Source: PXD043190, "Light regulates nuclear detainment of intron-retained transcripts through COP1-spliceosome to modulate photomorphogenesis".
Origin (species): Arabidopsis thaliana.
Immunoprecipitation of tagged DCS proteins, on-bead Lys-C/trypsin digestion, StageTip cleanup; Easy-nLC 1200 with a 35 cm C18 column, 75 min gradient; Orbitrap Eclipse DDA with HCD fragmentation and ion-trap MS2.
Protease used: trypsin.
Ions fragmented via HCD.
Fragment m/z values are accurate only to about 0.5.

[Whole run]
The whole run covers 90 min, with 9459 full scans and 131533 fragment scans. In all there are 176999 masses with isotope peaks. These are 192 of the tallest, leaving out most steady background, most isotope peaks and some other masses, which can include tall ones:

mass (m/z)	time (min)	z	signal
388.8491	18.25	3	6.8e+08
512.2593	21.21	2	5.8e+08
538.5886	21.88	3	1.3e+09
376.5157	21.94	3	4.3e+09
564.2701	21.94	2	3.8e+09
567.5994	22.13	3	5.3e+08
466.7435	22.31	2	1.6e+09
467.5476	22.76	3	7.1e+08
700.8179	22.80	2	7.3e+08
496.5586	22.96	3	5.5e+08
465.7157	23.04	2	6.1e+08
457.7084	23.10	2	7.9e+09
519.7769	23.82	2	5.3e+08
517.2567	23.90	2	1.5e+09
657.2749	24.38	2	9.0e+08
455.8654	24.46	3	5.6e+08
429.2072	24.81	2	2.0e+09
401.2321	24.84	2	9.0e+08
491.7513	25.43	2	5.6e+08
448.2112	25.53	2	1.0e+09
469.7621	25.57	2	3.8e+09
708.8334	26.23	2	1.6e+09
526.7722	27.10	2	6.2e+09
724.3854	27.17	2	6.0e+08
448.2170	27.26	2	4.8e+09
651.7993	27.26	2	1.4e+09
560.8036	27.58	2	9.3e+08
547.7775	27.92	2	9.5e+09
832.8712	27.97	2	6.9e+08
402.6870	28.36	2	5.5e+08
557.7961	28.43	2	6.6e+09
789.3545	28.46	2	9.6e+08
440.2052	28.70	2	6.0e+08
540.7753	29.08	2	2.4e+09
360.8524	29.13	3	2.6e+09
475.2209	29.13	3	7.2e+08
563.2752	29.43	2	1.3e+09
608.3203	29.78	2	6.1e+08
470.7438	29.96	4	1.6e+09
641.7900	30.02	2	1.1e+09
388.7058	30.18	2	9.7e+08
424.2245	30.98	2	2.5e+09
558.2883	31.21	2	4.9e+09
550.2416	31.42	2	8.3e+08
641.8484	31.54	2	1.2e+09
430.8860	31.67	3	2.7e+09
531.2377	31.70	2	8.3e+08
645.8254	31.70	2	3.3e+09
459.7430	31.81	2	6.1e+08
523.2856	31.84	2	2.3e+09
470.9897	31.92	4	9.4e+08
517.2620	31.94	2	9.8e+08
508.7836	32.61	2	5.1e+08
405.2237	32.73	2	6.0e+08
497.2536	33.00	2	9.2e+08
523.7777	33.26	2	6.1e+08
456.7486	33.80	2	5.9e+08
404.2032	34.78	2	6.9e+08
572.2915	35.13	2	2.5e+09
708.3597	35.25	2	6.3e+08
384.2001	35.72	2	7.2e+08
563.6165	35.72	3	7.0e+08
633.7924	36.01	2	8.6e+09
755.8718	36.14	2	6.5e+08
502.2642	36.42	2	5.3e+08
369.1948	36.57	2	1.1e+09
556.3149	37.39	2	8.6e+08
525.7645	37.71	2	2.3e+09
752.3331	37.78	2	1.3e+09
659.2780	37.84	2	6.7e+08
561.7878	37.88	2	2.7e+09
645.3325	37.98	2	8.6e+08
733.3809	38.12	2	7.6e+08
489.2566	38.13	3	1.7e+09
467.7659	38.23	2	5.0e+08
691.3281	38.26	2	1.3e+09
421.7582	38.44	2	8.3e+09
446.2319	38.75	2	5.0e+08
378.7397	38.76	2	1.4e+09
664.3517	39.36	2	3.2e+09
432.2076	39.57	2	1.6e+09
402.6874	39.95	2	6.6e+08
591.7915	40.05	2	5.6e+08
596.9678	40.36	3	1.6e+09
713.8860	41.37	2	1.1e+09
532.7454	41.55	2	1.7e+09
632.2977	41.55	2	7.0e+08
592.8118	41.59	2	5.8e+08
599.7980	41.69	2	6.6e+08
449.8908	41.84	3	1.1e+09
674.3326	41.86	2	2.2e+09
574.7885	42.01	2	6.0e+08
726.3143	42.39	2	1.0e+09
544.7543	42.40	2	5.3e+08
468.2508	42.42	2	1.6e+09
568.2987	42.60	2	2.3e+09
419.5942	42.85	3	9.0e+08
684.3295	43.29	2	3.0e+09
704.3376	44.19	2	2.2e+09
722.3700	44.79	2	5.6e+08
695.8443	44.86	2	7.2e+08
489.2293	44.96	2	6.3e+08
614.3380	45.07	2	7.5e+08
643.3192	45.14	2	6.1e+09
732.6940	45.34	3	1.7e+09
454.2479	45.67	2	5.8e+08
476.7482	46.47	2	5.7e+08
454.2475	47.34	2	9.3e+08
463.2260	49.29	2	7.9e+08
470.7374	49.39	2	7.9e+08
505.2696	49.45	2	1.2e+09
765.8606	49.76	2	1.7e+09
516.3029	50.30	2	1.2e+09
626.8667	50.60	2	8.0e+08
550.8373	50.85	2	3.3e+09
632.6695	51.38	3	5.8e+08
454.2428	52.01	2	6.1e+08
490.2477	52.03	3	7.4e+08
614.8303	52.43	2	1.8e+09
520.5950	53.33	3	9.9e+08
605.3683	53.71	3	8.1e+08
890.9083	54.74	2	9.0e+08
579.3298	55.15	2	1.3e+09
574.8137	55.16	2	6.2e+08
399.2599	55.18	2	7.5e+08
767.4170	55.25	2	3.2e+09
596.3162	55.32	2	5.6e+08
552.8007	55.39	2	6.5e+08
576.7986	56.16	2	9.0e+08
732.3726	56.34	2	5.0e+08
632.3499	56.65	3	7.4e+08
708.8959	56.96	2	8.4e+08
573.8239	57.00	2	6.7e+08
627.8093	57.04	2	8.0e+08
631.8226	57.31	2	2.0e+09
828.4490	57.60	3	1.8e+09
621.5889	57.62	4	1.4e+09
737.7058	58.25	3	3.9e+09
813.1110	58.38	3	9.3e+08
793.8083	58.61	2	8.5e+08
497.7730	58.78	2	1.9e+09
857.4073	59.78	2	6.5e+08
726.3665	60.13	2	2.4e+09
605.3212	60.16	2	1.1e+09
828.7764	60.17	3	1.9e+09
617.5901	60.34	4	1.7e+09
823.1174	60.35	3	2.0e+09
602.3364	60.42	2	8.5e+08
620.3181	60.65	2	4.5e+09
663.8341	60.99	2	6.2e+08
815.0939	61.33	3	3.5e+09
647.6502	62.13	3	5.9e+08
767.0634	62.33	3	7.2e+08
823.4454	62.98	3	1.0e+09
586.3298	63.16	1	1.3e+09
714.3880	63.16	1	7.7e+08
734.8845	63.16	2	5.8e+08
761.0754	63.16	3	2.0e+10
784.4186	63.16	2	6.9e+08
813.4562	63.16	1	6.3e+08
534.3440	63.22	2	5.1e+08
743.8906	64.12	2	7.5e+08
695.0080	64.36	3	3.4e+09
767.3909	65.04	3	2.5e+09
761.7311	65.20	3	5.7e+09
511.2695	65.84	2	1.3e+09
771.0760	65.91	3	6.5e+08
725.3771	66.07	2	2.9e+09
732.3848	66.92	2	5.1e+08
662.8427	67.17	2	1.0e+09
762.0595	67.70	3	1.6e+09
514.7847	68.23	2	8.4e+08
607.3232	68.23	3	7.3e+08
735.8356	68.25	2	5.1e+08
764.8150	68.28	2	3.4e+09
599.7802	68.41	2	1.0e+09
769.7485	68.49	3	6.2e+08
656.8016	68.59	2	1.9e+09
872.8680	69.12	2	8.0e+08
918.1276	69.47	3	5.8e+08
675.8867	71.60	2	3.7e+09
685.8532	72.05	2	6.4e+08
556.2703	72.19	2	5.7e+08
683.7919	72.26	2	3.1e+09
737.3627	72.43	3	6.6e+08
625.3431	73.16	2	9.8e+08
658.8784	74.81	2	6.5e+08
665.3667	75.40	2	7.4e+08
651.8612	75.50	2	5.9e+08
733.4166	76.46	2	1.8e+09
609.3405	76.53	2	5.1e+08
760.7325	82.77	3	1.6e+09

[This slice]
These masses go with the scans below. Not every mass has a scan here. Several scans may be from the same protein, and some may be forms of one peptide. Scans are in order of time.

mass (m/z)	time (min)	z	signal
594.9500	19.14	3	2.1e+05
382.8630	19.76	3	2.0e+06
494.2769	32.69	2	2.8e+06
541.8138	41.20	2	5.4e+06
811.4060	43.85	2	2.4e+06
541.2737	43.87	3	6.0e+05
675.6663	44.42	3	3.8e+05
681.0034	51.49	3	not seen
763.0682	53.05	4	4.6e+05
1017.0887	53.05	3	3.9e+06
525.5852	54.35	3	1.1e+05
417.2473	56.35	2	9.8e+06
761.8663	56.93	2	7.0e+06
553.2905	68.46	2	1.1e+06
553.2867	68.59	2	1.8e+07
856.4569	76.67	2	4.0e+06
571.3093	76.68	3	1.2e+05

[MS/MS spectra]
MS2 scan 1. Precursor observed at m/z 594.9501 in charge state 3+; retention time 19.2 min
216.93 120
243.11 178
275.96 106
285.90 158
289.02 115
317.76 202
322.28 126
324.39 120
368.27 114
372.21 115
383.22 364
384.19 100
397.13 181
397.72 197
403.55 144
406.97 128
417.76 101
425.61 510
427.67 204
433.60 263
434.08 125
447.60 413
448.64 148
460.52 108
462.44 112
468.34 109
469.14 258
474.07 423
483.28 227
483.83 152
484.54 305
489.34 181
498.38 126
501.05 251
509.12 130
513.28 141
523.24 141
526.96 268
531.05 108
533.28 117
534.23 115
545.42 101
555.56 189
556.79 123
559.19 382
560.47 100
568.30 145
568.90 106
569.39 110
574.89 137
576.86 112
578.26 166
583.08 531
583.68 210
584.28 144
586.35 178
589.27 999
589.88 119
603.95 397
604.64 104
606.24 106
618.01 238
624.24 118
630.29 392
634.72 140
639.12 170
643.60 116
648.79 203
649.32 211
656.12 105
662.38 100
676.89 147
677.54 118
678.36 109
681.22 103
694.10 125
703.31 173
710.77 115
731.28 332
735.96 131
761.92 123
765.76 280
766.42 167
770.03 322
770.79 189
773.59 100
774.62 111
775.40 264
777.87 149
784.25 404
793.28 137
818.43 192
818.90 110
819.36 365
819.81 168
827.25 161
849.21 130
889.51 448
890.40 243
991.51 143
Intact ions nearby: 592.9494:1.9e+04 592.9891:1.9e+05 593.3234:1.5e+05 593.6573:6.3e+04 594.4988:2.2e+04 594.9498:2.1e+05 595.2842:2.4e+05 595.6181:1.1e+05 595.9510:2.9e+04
Interpreted peaks: b2 = 216.93, b9^2 = 447.60, b10^2 = 483.28, y6 = 559.19, prec-H2O^3 = 589.27, b13-H2O^2 = 603.95, y7 = 630.29, b7 = 656.12, b15^2 = 676.89, y8 = 731.28, y17^2 = 784.25, b8 = 793.28, y9 = 818.43, b18^2 = 819.36, y10 = 889.51, y10+i = 890.40
Match: DTSGHGTHTASTAAGNAVK
Posterior probability: 99%

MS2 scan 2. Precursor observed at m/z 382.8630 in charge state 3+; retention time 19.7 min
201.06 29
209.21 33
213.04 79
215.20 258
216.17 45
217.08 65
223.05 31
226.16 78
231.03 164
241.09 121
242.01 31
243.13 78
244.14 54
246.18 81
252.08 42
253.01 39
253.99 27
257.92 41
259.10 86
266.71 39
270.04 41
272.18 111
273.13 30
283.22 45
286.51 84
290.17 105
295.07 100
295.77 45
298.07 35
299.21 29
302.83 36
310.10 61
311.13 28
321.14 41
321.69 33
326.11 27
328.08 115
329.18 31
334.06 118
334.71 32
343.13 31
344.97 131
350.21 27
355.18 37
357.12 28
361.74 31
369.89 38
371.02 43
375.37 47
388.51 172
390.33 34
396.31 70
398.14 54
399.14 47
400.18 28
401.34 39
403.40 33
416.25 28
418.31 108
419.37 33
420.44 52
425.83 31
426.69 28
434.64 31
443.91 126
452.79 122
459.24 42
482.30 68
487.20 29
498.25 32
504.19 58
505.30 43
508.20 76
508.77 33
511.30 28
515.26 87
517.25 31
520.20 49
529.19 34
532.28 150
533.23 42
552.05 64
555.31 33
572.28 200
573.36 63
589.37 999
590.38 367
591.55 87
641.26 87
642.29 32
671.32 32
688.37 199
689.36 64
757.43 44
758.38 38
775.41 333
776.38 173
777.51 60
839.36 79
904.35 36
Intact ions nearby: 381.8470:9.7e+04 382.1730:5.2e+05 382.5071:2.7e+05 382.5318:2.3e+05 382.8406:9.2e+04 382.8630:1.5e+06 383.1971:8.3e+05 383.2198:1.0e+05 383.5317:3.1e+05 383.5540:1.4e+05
Interpreted peaks: a2 = 215.20, b2 = 243.13, y7^3 = 259.10, y2-H2O = 272.18, y2 = 290.17, y5^2 = 295.07, y6^2 = 344.97, y7^2 = 388.51, y3 = 418.31, y3+i = 419.37, y8-H2O^2 = 443.91, y8^2 = 452.79, b4 = 459.24, y4-NH3 = 515.26, y4 = 532.28, y4+i = 533.23, y5-NH3 = 572.28, y5-NH3+i = 573.36, y5 = 589.37, y5+i = 590.38, y6 = 688.37, y6+i = 689.36, y7 = 775.41, y7+i = 776.38
Match: LEESVGNKDR
Posterior probability: 99%

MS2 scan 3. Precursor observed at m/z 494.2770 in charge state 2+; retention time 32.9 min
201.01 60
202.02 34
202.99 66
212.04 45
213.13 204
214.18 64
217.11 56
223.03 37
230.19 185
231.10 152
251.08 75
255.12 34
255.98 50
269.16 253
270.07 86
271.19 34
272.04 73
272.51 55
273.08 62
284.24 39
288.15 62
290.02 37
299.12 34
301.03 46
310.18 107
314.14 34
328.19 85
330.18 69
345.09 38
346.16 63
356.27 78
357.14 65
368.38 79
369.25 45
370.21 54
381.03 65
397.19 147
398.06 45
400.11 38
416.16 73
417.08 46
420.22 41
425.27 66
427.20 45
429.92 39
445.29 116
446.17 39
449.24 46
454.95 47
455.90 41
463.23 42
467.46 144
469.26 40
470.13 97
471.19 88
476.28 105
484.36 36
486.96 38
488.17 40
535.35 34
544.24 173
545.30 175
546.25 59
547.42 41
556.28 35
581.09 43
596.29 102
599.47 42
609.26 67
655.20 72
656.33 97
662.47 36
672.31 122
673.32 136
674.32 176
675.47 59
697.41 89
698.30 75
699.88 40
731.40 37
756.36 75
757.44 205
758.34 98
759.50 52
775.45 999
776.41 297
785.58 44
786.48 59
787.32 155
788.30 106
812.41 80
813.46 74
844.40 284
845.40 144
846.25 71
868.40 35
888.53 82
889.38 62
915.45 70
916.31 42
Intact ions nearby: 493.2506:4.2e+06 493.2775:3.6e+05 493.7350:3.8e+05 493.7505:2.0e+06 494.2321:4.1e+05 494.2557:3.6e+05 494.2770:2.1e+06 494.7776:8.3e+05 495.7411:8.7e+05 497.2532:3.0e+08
Interpreted peaks: b2 = 213.13, y2 = 288.15, b3 = 314.14, y3 = 416.16, b4-H2O = 425.27, y4 = 545.30, y4+i = 546.25, y5-H2O = 656.33, y5 = 674.32, y5+i = 675.47, y6-H2O = 757.44, y6-H2O+i = 758.34, y6 = 775.45, y6+i = 776.41, y7 = 888.53
Match: VITEEQLR
Posterior probability: 95%

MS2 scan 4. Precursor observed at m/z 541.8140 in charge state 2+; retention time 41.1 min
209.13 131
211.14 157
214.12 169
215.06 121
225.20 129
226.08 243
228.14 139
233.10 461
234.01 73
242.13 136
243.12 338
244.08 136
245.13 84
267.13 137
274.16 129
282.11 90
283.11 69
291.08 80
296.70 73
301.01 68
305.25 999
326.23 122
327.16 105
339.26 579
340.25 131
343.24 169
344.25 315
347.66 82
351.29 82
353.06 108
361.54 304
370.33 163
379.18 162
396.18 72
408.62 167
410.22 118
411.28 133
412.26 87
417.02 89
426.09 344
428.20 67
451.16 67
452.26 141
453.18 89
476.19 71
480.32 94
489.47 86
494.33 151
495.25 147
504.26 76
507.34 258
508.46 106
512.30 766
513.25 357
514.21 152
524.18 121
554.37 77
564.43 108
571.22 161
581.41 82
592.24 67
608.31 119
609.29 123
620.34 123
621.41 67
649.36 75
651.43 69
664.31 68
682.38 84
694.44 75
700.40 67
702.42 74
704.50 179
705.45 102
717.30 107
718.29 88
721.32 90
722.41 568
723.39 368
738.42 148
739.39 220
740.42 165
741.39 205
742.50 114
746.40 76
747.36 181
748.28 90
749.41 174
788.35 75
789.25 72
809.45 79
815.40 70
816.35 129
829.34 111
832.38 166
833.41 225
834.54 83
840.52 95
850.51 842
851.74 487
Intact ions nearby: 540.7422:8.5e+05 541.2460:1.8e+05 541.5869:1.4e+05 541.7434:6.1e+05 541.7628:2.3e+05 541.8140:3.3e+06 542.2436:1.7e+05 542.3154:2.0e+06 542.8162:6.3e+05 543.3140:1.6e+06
Interpreted peaks: b2-H2O = 225.20, b2-NH3 = 226.08, y2 = 233.10, b2 = 243.12, b6^2 = 305.25, b3-H2O = 326.23, y3-H2O = 343.24, b3 = 344.25, b5 = 512.30, b5+i = 513.25, y5-NH3 = 554.37, b6-NH3 = 592.24, b6 = 609.29, a7 = 694.44, b7 = 722.41, y7 = 739.39, b8-NH3 = 833.41, b8-NH3+i = 834.54, y8 = 840.52, b8 = 850.51
Match: NKTPAPIQIT
Posterior probability: 99%

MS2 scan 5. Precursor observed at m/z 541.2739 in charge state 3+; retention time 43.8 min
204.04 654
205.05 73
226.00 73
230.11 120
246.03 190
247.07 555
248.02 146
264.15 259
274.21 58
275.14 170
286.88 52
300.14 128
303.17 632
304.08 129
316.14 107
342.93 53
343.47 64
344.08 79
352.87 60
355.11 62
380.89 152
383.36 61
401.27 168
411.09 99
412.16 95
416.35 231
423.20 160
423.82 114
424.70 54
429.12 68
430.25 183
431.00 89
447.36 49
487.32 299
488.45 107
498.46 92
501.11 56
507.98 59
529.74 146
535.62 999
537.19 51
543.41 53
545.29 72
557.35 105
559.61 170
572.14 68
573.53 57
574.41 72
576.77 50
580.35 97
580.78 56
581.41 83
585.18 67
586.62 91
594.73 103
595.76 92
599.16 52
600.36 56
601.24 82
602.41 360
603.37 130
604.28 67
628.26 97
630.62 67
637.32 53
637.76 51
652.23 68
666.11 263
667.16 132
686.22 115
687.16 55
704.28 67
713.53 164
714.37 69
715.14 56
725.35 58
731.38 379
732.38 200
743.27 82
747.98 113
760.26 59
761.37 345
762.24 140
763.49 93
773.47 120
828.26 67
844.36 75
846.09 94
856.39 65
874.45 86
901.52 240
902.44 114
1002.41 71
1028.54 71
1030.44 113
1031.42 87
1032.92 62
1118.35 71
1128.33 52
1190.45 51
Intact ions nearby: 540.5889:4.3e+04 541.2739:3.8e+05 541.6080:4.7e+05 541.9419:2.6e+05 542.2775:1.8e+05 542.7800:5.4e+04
Interpreted peaks: y2 = 204.04, a2 = 264.15, b2-H2O = 274.21, b2-NH3 = 275.14, y3 = 303.17, y4 = 416.35, y8^2 = 423.20, y5 = 487.32, y5+i = 488.45, prec-H2O^3 = 535.62, b11-H2O^2 = 594.73, y6 = 602.41, y6+i = 603.37, y12^2 = 637.32, y13^2 = 666.11, b6-NH3 = 704.28, y7 = 731.38, y7+i = 732.38, y9 = 901.52, y9+i = 902.44, b9-H2O = 1002.41, y10 = 1030.44, y10+i = 1031.42
Match: QYGDKEGIEDAIVGK
Posterior probability: 99%

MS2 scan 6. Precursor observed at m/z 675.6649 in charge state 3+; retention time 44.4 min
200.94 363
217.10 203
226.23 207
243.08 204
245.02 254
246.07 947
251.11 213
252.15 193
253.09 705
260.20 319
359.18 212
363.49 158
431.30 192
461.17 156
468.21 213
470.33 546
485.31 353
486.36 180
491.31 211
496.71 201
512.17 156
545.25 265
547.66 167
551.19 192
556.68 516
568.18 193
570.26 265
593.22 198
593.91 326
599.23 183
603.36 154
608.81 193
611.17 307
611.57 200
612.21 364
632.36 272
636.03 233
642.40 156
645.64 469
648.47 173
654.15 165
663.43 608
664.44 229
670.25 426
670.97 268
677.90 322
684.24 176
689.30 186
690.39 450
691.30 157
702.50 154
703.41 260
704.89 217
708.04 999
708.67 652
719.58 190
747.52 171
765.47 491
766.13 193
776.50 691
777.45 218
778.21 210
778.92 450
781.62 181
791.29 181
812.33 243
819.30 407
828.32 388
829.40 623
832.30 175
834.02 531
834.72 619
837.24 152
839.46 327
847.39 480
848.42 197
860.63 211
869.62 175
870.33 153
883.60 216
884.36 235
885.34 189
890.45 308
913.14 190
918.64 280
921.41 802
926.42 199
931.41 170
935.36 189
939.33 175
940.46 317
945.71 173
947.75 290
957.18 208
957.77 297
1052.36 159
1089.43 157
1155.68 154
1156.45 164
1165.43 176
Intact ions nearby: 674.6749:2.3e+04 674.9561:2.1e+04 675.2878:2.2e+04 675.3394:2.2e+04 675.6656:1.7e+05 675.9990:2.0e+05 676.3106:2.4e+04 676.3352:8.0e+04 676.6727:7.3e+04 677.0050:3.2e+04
Interpreted peaks: b2 = 246.07, y2 = 260.20, b3 = 359.18, a4 = 468.21, y4 = 470.33, y9^2 = 545.25, b5-H2O = 593.22, y15^3 = 593.91, y5 or b10^2 = 599.23, b5 = 611.17, b12-H2O^2 = 704.89, y12^2 = 708.04, y13^2 = 765.47, b7-NH3 = 819.30, y7 = 829.40, y14^2 = 834.02, b15^2 = 883.60, y15^2 = 890.45
Match: MNIHDPQTMKDDEPLLK
Posterior probability: 99%

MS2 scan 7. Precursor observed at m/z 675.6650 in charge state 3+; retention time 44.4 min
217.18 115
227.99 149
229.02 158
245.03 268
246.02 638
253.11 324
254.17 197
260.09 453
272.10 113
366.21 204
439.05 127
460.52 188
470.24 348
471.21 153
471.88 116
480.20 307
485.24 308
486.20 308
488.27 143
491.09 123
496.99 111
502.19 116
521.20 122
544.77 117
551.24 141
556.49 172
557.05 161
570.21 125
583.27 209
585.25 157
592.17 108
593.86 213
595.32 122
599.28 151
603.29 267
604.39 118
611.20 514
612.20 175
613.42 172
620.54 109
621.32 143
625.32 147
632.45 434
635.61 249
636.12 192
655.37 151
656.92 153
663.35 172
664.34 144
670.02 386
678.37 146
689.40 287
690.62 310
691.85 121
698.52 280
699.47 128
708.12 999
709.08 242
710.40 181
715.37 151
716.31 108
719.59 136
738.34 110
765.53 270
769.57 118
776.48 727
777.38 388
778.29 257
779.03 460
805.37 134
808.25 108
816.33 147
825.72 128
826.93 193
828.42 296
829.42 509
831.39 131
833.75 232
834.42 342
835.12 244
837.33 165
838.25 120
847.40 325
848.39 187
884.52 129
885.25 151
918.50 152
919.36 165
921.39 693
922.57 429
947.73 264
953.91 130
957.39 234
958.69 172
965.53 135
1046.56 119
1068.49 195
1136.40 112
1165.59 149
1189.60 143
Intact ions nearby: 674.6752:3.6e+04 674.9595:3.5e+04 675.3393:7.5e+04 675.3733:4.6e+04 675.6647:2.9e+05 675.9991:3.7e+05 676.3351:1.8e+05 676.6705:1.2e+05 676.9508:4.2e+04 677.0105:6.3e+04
The same precursor as scan 6 and at about the same time. Shared peaks include scan 6's b2, b5, y2, y4, y7, y9^2, y13^2 and y14^2.
Interpreted peaks: b2-H2O = 227.99, b2-NH3 = 229.02, b2 = 246.02, y2 = 260.09, y4 = 470.24, y9^2 = 544.77, y10^2 = 595.32, y5 = 599.28, b5 = 611.20, b5+i = 612.20, y12^2 or b6 = 708.12, y13^2 = 765.53, b14^2 = 826.93, y7 = 829.42, y14^2 = 833.75, b8-H2O = 919.36, y8 = 957.39, y10 = 1189.60
Match: MNIHDPQTMKDDEPLLK
Posterior probability: 99%

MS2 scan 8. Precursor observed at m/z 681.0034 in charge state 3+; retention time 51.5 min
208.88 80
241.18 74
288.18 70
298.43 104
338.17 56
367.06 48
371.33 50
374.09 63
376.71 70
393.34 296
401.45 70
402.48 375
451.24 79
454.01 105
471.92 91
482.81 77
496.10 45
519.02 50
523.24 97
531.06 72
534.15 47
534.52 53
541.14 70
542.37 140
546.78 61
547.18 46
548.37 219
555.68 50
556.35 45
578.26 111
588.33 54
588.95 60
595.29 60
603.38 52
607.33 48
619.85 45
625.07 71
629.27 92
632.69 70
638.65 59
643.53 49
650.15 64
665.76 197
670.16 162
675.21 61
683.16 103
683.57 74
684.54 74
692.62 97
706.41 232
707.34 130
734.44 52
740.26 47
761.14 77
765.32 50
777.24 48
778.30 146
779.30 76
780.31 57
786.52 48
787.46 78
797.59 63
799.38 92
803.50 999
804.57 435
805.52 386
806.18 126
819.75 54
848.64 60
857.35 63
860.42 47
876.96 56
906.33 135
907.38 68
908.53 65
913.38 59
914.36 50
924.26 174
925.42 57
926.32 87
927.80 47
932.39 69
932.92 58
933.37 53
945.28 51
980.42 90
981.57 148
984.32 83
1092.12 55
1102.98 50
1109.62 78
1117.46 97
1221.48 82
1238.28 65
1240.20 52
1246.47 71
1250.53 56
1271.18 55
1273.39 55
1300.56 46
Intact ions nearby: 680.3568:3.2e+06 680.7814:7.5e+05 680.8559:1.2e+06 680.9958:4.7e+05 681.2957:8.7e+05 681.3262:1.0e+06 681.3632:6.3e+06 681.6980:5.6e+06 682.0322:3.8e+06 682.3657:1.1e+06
Interpreted peaks: y2 = 288.18, y7^2 = 402.48, y4 = 548.37, b5-H2O = 578.26, b11^2 = 619.85, b6 = 683.16, y6 = 706.41, y6+i = 707.34, b7-H2O = 778.30, b7-H2O+i = 779.30, y7 = 803.50, y7+i = 804.57, b8-H2O = 906.33, b8 = 924.26, b8+i = 925.42, y8 = 932.39, b9 = 981.57, y10 = 1117.46, b11-NH3 = 1221.48
Match: EEAEHSLQGQEPGTFILR
Posterior probability: 99%

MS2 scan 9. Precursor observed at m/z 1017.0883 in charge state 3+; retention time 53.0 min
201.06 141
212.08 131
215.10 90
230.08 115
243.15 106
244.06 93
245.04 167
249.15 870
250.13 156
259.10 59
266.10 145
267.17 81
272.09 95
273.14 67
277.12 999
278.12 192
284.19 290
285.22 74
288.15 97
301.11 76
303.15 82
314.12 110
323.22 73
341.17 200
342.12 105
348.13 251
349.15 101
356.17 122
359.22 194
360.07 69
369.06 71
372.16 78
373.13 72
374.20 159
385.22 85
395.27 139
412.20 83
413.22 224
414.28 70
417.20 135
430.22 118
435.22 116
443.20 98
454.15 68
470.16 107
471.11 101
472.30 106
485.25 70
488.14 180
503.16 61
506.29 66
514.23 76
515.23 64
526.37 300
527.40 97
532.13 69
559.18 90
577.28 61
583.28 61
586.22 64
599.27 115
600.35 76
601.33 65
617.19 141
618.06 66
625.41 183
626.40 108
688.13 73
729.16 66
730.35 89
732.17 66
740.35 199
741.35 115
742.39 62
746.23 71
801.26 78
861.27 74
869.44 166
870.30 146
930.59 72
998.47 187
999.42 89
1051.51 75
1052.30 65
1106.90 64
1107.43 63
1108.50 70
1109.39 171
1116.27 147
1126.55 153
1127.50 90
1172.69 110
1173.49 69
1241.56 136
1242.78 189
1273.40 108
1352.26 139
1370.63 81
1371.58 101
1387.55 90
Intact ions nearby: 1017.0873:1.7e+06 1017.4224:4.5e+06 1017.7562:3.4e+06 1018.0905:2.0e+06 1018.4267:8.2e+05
Interpreted peaks: a2 = 249.15, b2-H2O = 259.10, b2 = 277.12, y2 = 284.19, b3 = 348.13, y3 = 413.22, y3+i = 414.28, b4-H2O = 417.20, b4 = 435.22, b5 = 506.29, y4 = 526.37, y4+i = 527.40, b6 = 577.28, y5 = 625.41, y6 = 740.35, y6+i = 741.35, y7 = 869.44, y8 = 998.47, y8+i = 999.42, y17^2 = 1051.51, y18-H2O^2 = 1106.90, y9-H2O = 1108.50, y18^2 = 1116.27, y9 = 1126.55, y9+i = 1127.50, y19^2 = 1172.69, y10 = 1241.56, y11 = 1370.63, y24^2 = 1387.55
Match: FEASAAELEEDENEDEDQEEDVIEHK
Posterior probability: 99%

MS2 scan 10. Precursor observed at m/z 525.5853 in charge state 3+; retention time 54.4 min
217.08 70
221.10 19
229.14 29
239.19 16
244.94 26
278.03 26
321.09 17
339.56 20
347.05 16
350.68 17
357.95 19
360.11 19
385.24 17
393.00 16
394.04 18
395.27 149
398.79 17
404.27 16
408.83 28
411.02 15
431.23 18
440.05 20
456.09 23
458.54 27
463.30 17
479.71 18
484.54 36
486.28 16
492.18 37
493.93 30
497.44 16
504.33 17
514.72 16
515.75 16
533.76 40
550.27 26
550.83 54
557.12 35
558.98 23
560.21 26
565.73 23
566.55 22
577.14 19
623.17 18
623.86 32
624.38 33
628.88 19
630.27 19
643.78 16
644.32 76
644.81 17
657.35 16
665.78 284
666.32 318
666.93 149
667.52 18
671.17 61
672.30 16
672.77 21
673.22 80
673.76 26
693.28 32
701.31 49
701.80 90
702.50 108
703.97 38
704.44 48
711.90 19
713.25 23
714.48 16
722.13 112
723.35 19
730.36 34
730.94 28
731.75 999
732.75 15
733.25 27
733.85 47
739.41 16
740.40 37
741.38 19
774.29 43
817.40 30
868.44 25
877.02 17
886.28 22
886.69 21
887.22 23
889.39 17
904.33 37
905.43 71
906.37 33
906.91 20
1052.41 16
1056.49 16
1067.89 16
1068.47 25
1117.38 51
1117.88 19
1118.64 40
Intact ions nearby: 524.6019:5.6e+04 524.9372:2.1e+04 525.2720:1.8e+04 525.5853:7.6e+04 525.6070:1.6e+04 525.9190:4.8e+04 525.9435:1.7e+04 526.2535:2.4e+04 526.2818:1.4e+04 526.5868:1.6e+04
Interpreted peaks: a2 = 217.08, b2 = 244.94, y3 = 395.27, y11^2 = 665.78, y5 = 671.17, y5+i = 672.30, y12-H2O^2 = 722.13, y12^2 = 731.75, b7 = 817.40, b8 = 904.33, y7 = 905.43, y7+i = 906.37, y9 = 1117.38
Match: IMGRPDFSFEGYR
Posterior probability: 99%

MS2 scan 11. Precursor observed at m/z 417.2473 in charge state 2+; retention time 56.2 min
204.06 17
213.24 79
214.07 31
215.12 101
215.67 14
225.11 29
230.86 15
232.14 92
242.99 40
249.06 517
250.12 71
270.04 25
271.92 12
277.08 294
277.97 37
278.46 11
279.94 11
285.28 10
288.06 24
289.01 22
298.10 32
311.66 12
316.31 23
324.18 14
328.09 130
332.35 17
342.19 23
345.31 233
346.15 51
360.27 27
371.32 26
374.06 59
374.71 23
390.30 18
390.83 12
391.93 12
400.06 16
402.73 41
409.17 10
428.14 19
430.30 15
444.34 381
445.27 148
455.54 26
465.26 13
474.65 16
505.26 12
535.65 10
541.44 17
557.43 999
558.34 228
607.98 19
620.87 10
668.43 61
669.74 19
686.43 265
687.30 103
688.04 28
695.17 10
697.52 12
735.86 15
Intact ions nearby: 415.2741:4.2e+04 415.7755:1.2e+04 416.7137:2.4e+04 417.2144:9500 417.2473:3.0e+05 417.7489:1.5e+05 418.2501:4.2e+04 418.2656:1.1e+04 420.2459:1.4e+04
Interpreted peaks: y2-NH3 = 215.12, y2 = 232.14, a2 = 249.06, b2 = 277.08, y3 = 345.31, y4 = 444.34, y4+i = 445.27, y5 = 557.43, y5+i = 558.34, y6-H2O = 668.43, y6 = 686.43, y6+i = 687.30
Match: FELVLGR
Posterior probability: 99%

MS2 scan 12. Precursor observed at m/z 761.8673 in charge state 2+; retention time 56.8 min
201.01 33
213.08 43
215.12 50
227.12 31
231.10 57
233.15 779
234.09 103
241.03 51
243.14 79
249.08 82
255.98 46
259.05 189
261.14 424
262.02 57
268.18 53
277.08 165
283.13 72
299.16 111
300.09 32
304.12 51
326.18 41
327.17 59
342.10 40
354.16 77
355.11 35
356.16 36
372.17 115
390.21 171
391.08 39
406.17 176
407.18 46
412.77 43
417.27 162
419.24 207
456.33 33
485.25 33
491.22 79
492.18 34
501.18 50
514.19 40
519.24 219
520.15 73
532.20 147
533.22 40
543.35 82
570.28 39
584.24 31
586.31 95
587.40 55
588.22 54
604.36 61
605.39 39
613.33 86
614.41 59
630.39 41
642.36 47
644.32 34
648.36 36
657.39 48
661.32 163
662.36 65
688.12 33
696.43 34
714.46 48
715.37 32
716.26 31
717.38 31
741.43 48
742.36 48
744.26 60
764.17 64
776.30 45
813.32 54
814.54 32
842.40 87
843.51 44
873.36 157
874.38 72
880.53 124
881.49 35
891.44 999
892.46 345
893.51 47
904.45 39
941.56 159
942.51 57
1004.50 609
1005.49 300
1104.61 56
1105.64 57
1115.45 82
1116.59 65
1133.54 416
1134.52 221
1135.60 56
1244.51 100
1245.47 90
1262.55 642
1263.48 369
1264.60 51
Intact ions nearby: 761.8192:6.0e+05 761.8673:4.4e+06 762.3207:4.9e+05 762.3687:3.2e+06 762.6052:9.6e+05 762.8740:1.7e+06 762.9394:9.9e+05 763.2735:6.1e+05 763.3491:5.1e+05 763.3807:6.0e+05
Interpreted peaks: a2 = 233.15, b2-H2O = 243.14, b2 = 261.14, y2 = 304.12, b3-H2O = 372.17, b3 = 390.21, b3+i = 391.08, y3 = 417.27, a4 = 491.22, b4-H2O = 501.18, b4 = 519.24, b4+i = 520.15, y4 = 532.20, y4+i = 533.22, a5 = 604.36, y5-NH3 = 644.32, y5 = 661.32, y5+i = 662.36, y7-H2O = 873.36, y7 = 891.44, y7+i = 892.46, y8 = 1004.50, y8+i = 1005.49, y9-H2O = 1115.45, y9 = 1133.54, y9+i = 1134.52, y10-H2O = 1244.51, y10-H2O+i = 1245.47, y10 = 1262.55, y10+i = 1263.48
Match: LFEEIETEDIER
Posterior probability: 99%

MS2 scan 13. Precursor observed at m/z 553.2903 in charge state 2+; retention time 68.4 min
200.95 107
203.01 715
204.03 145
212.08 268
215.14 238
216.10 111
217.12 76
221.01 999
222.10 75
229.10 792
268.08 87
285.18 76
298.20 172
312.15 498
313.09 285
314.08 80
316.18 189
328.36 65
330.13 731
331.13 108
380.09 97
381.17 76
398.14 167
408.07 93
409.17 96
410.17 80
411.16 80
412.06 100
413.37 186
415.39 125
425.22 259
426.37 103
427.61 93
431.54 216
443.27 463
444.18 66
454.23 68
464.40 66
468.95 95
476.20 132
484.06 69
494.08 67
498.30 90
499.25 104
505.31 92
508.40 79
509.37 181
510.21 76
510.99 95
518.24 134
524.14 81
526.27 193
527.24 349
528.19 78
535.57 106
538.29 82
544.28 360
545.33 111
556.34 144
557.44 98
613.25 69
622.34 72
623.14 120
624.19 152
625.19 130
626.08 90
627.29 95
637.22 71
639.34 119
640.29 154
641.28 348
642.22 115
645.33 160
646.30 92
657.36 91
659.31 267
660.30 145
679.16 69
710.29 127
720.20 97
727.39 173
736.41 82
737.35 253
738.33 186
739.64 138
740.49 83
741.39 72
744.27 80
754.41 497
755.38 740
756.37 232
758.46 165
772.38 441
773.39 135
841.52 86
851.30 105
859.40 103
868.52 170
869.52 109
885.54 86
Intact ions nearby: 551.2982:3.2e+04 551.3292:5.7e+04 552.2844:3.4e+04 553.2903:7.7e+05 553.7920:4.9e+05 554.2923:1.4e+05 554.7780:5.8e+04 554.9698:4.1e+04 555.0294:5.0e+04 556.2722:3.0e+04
Interpreted peaks: b2-NH3 = 212.08, y2 = 221.01, b2 = 229.10, b3-H2O = 312.15, y3-H2O = 316.18, b3 = 330.13, b4-H2O = 425.22, b4-H2O+i = 426.37, b4 = 443.27, b4+i = 444.18, b5-H2O = 526.27, b5-NH3 = 527.24, b5-NH3+i = 528.19, b6-H2O = 641.28, b6-H2O+i = 642.22, y6-H2O = 645.33, b6 = 659.31, b6+i = 660.30, b7-H2O = 754.41, b7-NH3 = 755.38, b7-NH3+i = 756.37, y7-H2O = 758.46, b7 = 772.38, b7+i = 773.39, b8 = 885.54
Match: NNTLTDLLTT
Posterior probability: 99%

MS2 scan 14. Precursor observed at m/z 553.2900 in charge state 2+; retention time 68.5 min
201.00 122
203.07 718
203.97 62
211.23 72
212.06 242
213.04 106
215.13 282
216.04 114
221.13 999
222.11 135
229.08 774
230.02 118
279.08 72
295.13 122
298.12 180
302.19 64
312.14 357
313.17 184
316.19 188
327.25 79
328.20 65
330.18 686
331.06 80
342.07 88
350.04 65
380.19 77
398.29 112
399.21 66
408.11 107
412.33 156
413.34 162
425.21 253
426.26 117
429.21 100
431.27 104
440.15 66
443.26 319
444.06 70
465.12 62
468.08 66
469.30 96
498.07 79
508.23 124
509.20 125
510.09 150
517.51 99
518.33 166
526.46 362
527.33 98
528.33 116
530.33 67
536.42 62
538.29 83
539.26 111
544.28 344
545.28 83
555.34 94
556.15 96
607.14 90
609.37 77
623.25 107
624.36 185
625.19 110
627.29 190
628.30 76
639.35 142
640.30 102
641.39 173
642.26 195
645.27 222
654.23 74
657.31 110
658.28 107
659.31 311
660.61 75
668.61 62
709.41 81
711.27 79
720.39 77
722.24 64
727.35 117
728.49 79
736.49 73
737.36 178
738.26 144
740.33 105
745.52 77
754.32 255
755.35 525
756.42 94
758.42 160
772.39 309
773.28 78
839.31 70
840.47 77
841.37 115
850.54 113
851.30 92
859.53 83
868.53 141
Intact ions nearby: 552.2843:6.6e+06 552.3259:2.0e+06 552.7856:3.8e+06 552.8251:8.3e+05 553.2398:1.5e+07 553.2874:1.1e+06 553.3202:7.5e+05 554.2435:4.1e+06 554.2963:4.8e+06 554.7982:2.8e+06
Same precursor as scan 13 and at about the same time. Recurring here: that scan's b2, b3, b4, b6, b7 and y2.
Interpreted peaks: y2-H2O = 203.07, b2-H2O = 211.23, b2-NH3 = 212.06, y2 = 221.13, b2 = 229.08, a3 = 302.19, b3-H2O = 312.14, y3-H2O = 316.19, b3 = 330.18, b4-H2O = 425.21, b4 = 443.26, b6-NH3 = 642.26, b6 = 659.31, b7-NH3 = 755.35, b7-NH3+i = 756.42, y7-H2O = 758.42, b7 = 772.39, b7+i = 773.28, y8-H2O = 859.53
Match: NNTLTDLLTT
Posterior probability: 99%

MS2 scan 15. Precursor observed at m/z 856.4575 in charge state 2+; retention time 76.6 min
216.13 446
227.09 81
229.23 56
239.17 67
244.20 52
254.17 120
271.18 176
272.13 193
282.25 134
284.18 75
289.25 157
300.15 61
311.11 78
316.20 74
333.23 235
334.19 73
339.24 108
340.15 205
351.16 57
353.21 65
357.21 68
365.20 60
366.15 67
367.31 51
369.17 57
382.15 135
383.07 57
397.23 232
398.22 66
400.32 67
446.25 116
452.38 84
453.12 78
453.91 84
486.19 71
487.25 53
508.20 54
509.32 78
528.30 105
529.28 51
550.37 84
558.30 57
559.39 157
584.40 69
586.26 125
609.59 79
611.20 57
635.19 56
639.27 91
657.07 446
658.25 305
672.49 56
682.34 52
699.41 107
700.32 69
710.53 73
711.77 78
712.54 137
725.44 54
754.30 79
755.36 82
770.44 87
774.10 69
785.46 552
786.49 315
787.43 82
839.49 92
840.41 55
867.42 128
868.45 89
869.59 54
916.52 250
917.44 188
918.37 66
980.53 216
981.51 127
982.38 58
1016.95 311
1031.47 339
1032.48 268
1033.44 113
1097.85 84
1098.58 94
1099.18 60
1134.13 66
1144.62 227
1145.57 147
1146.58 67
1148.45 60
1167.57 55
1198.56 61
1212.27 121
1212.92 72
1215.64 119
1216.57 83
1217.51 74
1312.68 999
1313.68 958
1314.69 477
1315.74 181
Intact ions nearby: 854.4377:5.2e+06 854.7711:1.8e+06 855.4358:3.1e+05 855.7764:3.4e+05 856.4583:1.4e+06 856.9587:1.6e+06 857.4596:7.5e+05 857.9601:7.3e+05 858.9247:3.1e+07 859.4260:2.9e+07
Interpreted peaks: a3 = 244.20, b3-H2O = 254.17, b3 = 272.13, y2-NH3 = 316.20, y2 = 333.23, b4-H2O = 382.15, b4 = 400.32, y3 = 446.25, b6-H2O = 550.37, y4 = 559.39, y11^2 = 657.07, y6 = 785.46, y6+i = 786.49, y7 = 916.52, y7+i = 917.44, y8 = 1031.47, y8+i = 1032.48, y9 = 1144.62, y9+i = 1145.57, y10-NH3 = 1198.56, y10 = 1215.64, y10+i = 1216.57, y11 = 1312.68, y11+i = 1313.68
Match: AISQPALDMPELLWK
Posterior probability: 99%

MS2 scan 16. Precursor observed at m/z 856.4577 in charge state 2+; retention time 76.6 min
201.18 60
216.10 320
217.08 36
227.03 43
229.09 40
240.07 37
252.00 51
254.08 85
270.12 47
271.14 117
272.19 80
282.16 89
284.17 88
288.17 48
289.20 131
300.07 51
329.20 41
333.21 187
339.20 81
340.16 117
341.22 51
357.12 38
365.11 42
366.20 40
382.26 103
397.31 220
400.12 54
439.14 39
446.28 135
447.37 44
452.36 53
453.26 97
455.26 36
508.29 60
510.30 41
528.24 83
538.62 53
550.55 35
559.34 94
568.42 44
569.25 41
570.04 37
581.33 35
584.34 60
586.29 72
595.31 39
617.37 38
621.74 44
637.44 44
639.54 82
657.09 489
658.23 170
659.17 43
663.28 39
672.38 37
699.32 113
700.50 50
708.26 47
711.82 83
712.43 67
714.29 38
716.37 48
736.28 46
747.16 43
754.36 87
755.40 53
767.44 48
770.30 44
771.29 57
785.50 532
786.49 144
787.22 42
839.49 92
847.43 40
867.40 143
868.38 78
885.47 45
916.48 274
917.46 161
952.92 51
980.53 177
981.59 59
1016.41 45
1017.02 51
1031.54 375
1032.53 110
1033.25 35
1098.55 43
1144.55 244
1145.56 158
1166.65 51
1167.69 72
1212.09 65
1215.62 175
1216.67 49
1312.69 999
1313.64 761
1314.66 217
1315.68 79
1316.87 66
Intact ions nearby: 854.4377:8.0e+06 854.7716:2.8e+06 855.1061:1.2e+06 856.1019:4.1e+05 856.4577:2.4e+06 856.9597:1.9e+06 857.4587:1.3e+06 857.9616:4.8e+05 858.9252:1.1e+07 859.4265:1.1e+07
The same precursor as scan 15 and at about the same time. Shared peaks include scan 15's y4, y6, y7, y8, y9, y10, y11 and y11^2.
Interpreted peaks: b3-H2O = 254.08, b3 = 272.19, y2 = 333.21, b4-H2O = 382.26, b4 = 400.12, y3 = 446.28, y3+i = 447.37, y4 = 559.34, b6 = 568.42, y11^2 = 657.09, b7-H2O = 663.28, y6-H2O = 767.44, y6 = 785.50, y6+i = 786.49, y7 = 916.48, y7+i = 917.46, y8 = 1031.54, y8+i = 1032.53, y9 = 1144.55, y9+i = 1145.56, y10 = 1215.62, y10+i = 1216.67, y11 = 1312.69, y11+i = 1313.64
Match: AISQPALDMPELLWK
Posterior probability: 99%

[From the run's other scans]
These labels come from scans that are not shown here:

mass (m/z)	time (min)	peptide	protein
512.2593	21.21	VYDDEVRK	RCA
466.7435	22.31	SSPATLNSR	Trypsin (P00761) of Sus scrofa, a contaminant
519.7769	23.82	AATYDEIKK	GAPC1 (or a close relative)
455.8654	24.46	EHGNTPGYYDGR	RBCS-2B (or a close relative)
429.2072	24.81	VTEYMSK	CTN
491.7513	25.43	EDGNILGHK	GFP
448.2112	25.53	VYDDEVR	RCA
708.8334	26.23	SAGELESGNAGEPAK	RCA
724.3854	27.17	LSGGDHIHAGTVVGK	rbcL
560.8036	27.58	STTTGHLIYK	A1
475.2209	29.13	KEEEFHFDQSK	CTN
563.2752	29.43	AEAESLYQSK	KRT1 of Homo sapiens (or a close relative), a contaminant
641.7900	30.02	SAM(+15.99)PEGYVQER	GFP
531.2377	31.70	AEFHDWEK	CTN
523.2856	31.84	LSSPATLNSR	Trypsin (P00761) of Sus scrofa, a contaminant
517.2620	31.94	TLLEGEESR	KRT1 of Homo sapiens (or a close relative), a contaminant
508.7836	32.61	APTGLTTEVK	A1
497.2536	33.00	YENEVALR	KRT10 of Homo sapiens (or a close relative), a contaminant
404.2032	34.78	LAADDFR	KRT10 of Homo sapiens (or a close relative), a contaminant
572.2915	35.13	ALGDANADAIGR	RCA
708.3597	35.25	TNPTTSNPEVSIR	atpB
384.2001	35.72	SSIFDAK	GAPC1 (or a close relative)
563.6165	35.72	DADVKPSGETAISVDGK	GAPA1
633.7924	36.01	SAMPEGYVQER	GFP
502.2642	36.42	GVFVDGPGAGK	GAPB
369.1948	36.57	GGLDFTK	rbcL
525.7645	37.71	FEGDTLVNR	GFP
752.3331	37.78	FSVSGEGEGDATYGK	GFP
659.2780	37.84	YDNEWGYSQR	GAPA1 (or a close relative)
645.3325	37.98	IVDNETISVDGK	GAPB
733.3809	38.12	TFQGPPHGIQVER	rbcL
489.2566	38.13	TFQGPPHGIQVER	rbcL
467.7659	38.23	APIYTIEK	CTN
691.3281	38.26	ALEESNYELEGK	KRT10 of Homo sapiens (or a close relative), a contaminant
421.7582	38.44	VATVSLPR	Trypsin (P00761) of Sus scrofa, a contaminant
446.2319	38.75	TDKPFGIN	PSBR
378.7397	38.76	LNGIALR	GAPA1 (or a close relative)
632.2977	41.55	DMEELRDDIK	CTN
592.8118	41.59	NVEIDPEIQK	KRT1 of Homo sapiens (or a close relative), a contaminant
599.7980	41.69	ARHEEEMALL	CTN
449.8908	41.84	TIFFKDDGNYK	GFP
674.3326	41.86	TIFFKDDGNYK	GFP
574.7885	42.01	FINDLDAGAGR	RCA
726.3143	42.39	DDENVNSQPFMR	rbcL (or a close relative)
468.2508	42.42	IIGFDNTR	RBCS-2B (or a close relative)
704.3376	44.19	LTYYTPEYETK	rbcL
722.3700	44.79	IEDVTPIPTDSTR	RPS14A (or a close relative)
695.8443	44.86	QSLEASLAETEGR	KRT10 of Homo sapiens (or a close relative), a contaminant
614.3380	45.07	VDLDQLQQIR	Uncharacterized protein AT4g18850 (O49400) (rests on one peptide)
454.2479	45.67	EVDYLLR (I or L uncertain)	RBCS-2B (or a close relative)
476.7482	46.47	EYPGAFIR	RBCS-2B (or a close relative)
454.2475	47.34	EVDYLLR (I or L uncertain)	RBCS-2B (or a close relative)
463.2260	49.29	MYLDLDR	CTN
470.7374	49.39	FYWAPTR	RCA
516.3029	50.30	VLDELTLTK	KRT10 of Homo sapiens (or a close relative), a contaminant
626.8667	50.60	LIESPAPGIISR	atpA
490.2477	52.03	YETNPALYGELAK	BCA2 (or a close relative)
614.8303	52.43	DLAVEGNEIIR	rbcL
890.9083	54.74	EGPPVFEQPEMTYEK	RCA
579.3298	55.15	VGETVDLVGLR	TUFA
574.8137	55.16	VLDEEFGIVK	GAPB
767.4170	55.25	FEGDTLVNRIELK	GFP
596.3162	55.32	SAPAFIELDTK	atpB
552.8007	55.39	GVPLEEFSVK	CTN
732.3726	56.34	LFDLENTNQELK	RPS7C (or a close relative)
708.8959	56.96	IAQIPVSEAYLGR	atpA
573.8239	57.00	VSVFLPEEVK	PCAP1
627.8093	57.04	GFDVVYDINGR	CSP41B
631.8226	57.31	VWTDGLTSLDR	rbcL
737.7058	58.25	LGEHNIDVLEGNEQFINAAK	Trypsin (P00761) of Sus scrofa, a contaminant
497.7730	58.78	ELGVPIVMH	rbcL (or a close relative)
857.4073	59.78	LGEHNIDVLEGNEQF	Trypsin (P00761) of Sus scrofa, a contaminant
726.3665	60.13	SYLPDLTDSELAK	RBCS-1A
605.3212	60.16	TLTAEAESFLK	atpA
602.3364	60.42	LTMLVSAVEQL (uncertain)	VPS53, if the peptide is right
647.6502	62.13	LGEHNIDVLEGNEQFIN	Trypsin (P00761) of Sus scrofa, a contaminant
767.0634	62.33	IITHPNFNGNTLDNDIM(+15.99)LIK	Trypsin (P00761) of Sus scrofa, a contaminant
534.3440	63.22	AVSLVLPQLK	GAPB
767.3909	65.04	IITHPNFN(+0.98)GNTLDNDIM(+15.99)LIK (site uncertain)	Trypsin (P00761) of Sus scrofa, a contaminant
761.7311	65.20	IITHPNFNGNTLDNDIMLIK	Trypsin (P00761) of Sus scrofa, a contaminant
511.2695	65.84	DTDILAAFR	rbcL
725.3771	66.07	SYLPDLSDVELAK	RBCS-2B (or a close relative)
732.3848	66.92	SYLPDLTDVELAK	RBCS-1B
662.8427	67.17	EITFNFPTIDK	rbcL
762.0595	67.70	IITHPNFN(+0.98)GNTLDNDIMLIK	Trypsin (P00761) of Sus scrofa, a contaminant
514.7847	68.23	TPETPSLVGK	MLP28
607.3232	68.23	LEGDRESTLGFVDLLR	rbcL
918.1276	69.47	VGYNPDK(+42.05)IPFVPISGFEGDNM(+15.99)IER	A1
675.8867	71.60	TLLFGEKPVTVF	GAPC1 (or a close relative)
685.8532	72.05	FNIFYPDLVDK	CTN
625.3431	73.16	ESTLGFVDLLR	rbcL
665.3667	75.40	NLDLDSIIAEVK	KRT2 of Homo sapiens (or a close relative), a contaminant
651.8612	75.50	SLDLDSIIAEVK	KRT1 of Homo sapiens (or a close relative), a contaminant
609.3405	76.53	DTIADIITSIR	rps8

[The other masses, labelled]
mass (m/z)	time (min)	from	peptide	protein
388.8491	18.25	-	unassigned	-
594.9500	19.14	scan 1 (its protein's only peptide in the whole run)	DTSGHGTHTASTAAGNAVK	SBT4.12 (rests on one peptide)
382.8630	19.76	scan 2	LEESVGNKDR	Cell cycle control crn (Crooked neck) protein-like (Q8GTX9)
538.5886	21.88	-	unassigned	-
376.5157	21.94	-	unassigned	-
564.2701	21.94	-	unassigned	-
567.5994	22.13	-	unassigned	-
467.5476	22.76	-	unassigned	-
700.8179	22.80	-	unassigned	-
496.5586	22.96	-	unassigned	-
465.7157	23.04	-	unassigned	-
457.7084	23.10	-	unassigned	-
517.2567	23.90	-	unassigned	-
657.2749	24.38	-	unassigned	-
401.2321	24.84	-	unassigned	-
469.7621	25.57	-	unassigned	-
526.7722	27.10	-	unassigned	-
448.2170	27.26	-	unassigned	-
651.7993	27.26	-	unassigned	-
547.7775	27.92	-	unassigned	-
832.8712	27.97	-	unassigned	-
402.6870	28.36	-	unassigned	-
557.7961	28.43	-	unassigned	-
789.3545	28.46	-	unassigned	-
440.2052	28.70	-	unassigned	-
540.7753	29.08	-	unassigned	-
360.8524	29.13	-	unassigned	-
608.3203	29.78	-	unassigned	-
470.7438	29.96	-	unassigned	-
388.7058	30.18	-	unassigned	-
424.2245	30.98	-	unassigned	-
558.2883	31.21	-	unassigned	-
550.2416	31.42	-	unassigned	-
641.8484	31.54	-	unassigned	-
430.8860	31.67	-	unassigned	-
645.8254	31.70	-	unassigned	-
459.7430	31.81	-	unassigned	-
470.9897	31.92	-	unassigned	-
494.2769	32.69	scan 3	VITEEQLR	FH7
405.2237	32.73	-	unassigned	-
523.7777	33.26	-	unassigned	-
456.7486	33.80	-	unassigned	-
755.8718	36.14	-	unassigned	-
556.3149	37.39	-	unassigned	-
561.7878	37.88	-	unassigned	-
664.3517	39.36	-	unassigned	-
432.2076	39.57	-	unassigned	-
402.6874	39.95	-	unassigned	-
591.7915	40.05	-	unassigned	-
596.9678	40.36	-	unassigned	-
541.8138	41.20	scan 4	NKTPAPIQIT	Cell cycle control crn (Crooked neck) protein-like (Q8GTX9)
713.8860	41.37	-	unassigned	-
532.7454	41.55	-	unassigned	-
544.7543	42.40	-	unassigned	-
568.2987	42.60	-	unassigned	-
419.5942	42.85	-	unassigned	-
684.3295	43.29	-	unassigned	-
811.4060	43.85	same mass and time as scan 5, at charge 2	QYGDKEGIEDAIVGK	Cell cycle control crn (Crooked neck) protein-like (Q8GTX9)
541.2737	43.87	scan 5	QYGDKEGIEDAIVGK	Cell cycle control crn (Crooked neck) protein-like (Q8GTX9)
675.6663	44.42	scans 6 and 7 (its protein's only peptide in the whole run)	MNIHDPQTMKDDEPLLK	PAT24 (rests on one peptide)
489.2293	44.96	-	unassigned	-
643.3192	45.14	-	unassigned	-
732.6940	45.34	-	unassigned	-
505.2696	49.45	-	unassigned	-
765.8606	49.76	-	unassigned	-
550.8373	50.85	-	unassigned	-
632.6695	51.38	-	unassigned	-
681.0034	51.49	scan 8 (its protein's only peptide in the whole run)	EEAEHSLQGQEPGTFILR	SHB (rests on one peptide)
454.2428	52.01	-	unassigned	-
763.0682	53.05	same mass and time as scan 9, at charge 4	FEASAAELEEDENEDEDQEEDVIEHK	Cell cycle control crn (Crooked neck) protein-like (Q8GTX9)
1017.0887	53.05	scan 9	FEASAAELEEDENEDEDQEEDVIEHK	Cell cycle control crn (Crooked neck) protein-like (Q8GTX9)
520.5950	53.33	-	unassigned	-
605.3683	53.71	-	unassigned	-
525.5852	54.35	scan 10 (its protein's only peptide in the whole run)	IMGRPDFSFEGYR	TBL14 (rests on one peptide)
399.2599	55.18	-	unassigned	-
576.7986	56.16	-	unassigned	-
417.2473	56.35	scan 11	FELVLGR	Uncharacterized protein (A0A654FV30)
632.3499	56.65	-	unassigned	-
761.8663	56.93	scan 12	LFEEIETEDIER	Cell cycle control crn (Crooked neck) protein-like (Q8GTX9)
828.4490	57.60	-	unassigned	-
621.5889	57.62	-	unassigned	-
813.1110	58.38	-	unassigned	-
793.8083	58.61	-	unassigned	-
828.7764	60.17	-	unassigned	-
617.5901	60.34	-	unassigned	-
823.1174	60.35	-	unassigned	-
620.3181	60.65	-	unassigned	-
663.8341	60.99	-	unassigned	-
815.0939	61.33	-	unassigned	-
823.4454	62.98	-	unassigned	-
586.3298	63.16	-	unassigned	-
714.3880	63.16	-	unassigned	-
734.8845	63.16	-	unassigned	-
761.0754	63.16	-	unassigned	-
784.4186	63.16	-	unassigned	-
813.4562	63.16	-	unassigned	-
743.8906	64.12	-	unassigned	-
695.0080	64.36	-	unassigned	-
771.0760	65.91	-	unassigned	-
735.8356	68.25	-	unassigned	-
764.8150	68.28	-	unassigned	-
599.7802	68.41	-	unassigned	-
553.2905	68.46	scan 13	NNTLTDLLTT	rpoC1
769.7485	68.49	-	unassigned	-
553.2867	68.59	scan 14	NNTLTDLLTT	rpoC1
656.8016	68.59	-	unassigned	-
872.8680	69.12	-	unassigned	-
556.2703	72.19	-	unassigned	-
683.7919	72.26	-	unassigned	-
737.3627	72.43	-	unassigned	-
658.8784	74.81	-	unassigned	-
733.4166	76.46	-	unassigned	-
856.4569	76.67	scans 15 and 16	AISQPALDMPELLWK	Cell cycle control crn (Crooked neck) protein-like (Q8GTX9)
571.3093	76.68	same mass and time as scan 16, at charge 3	AISQPALDMPELLWK	Cell cycle control crn (Crooked neck) protein-like (Q8GTX9)
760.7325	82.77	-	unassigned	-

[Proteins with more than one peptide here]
- Scans 2, 4, 5, 9, 12, 15 and 16: 6 peptides of Cell cycle control crn (Crooked neck) protein-like (Q8GTX9). These scans cover residues 32-41, 311-325, 350-359, 392-403, 516-530 and 568-593 of its 705 residues.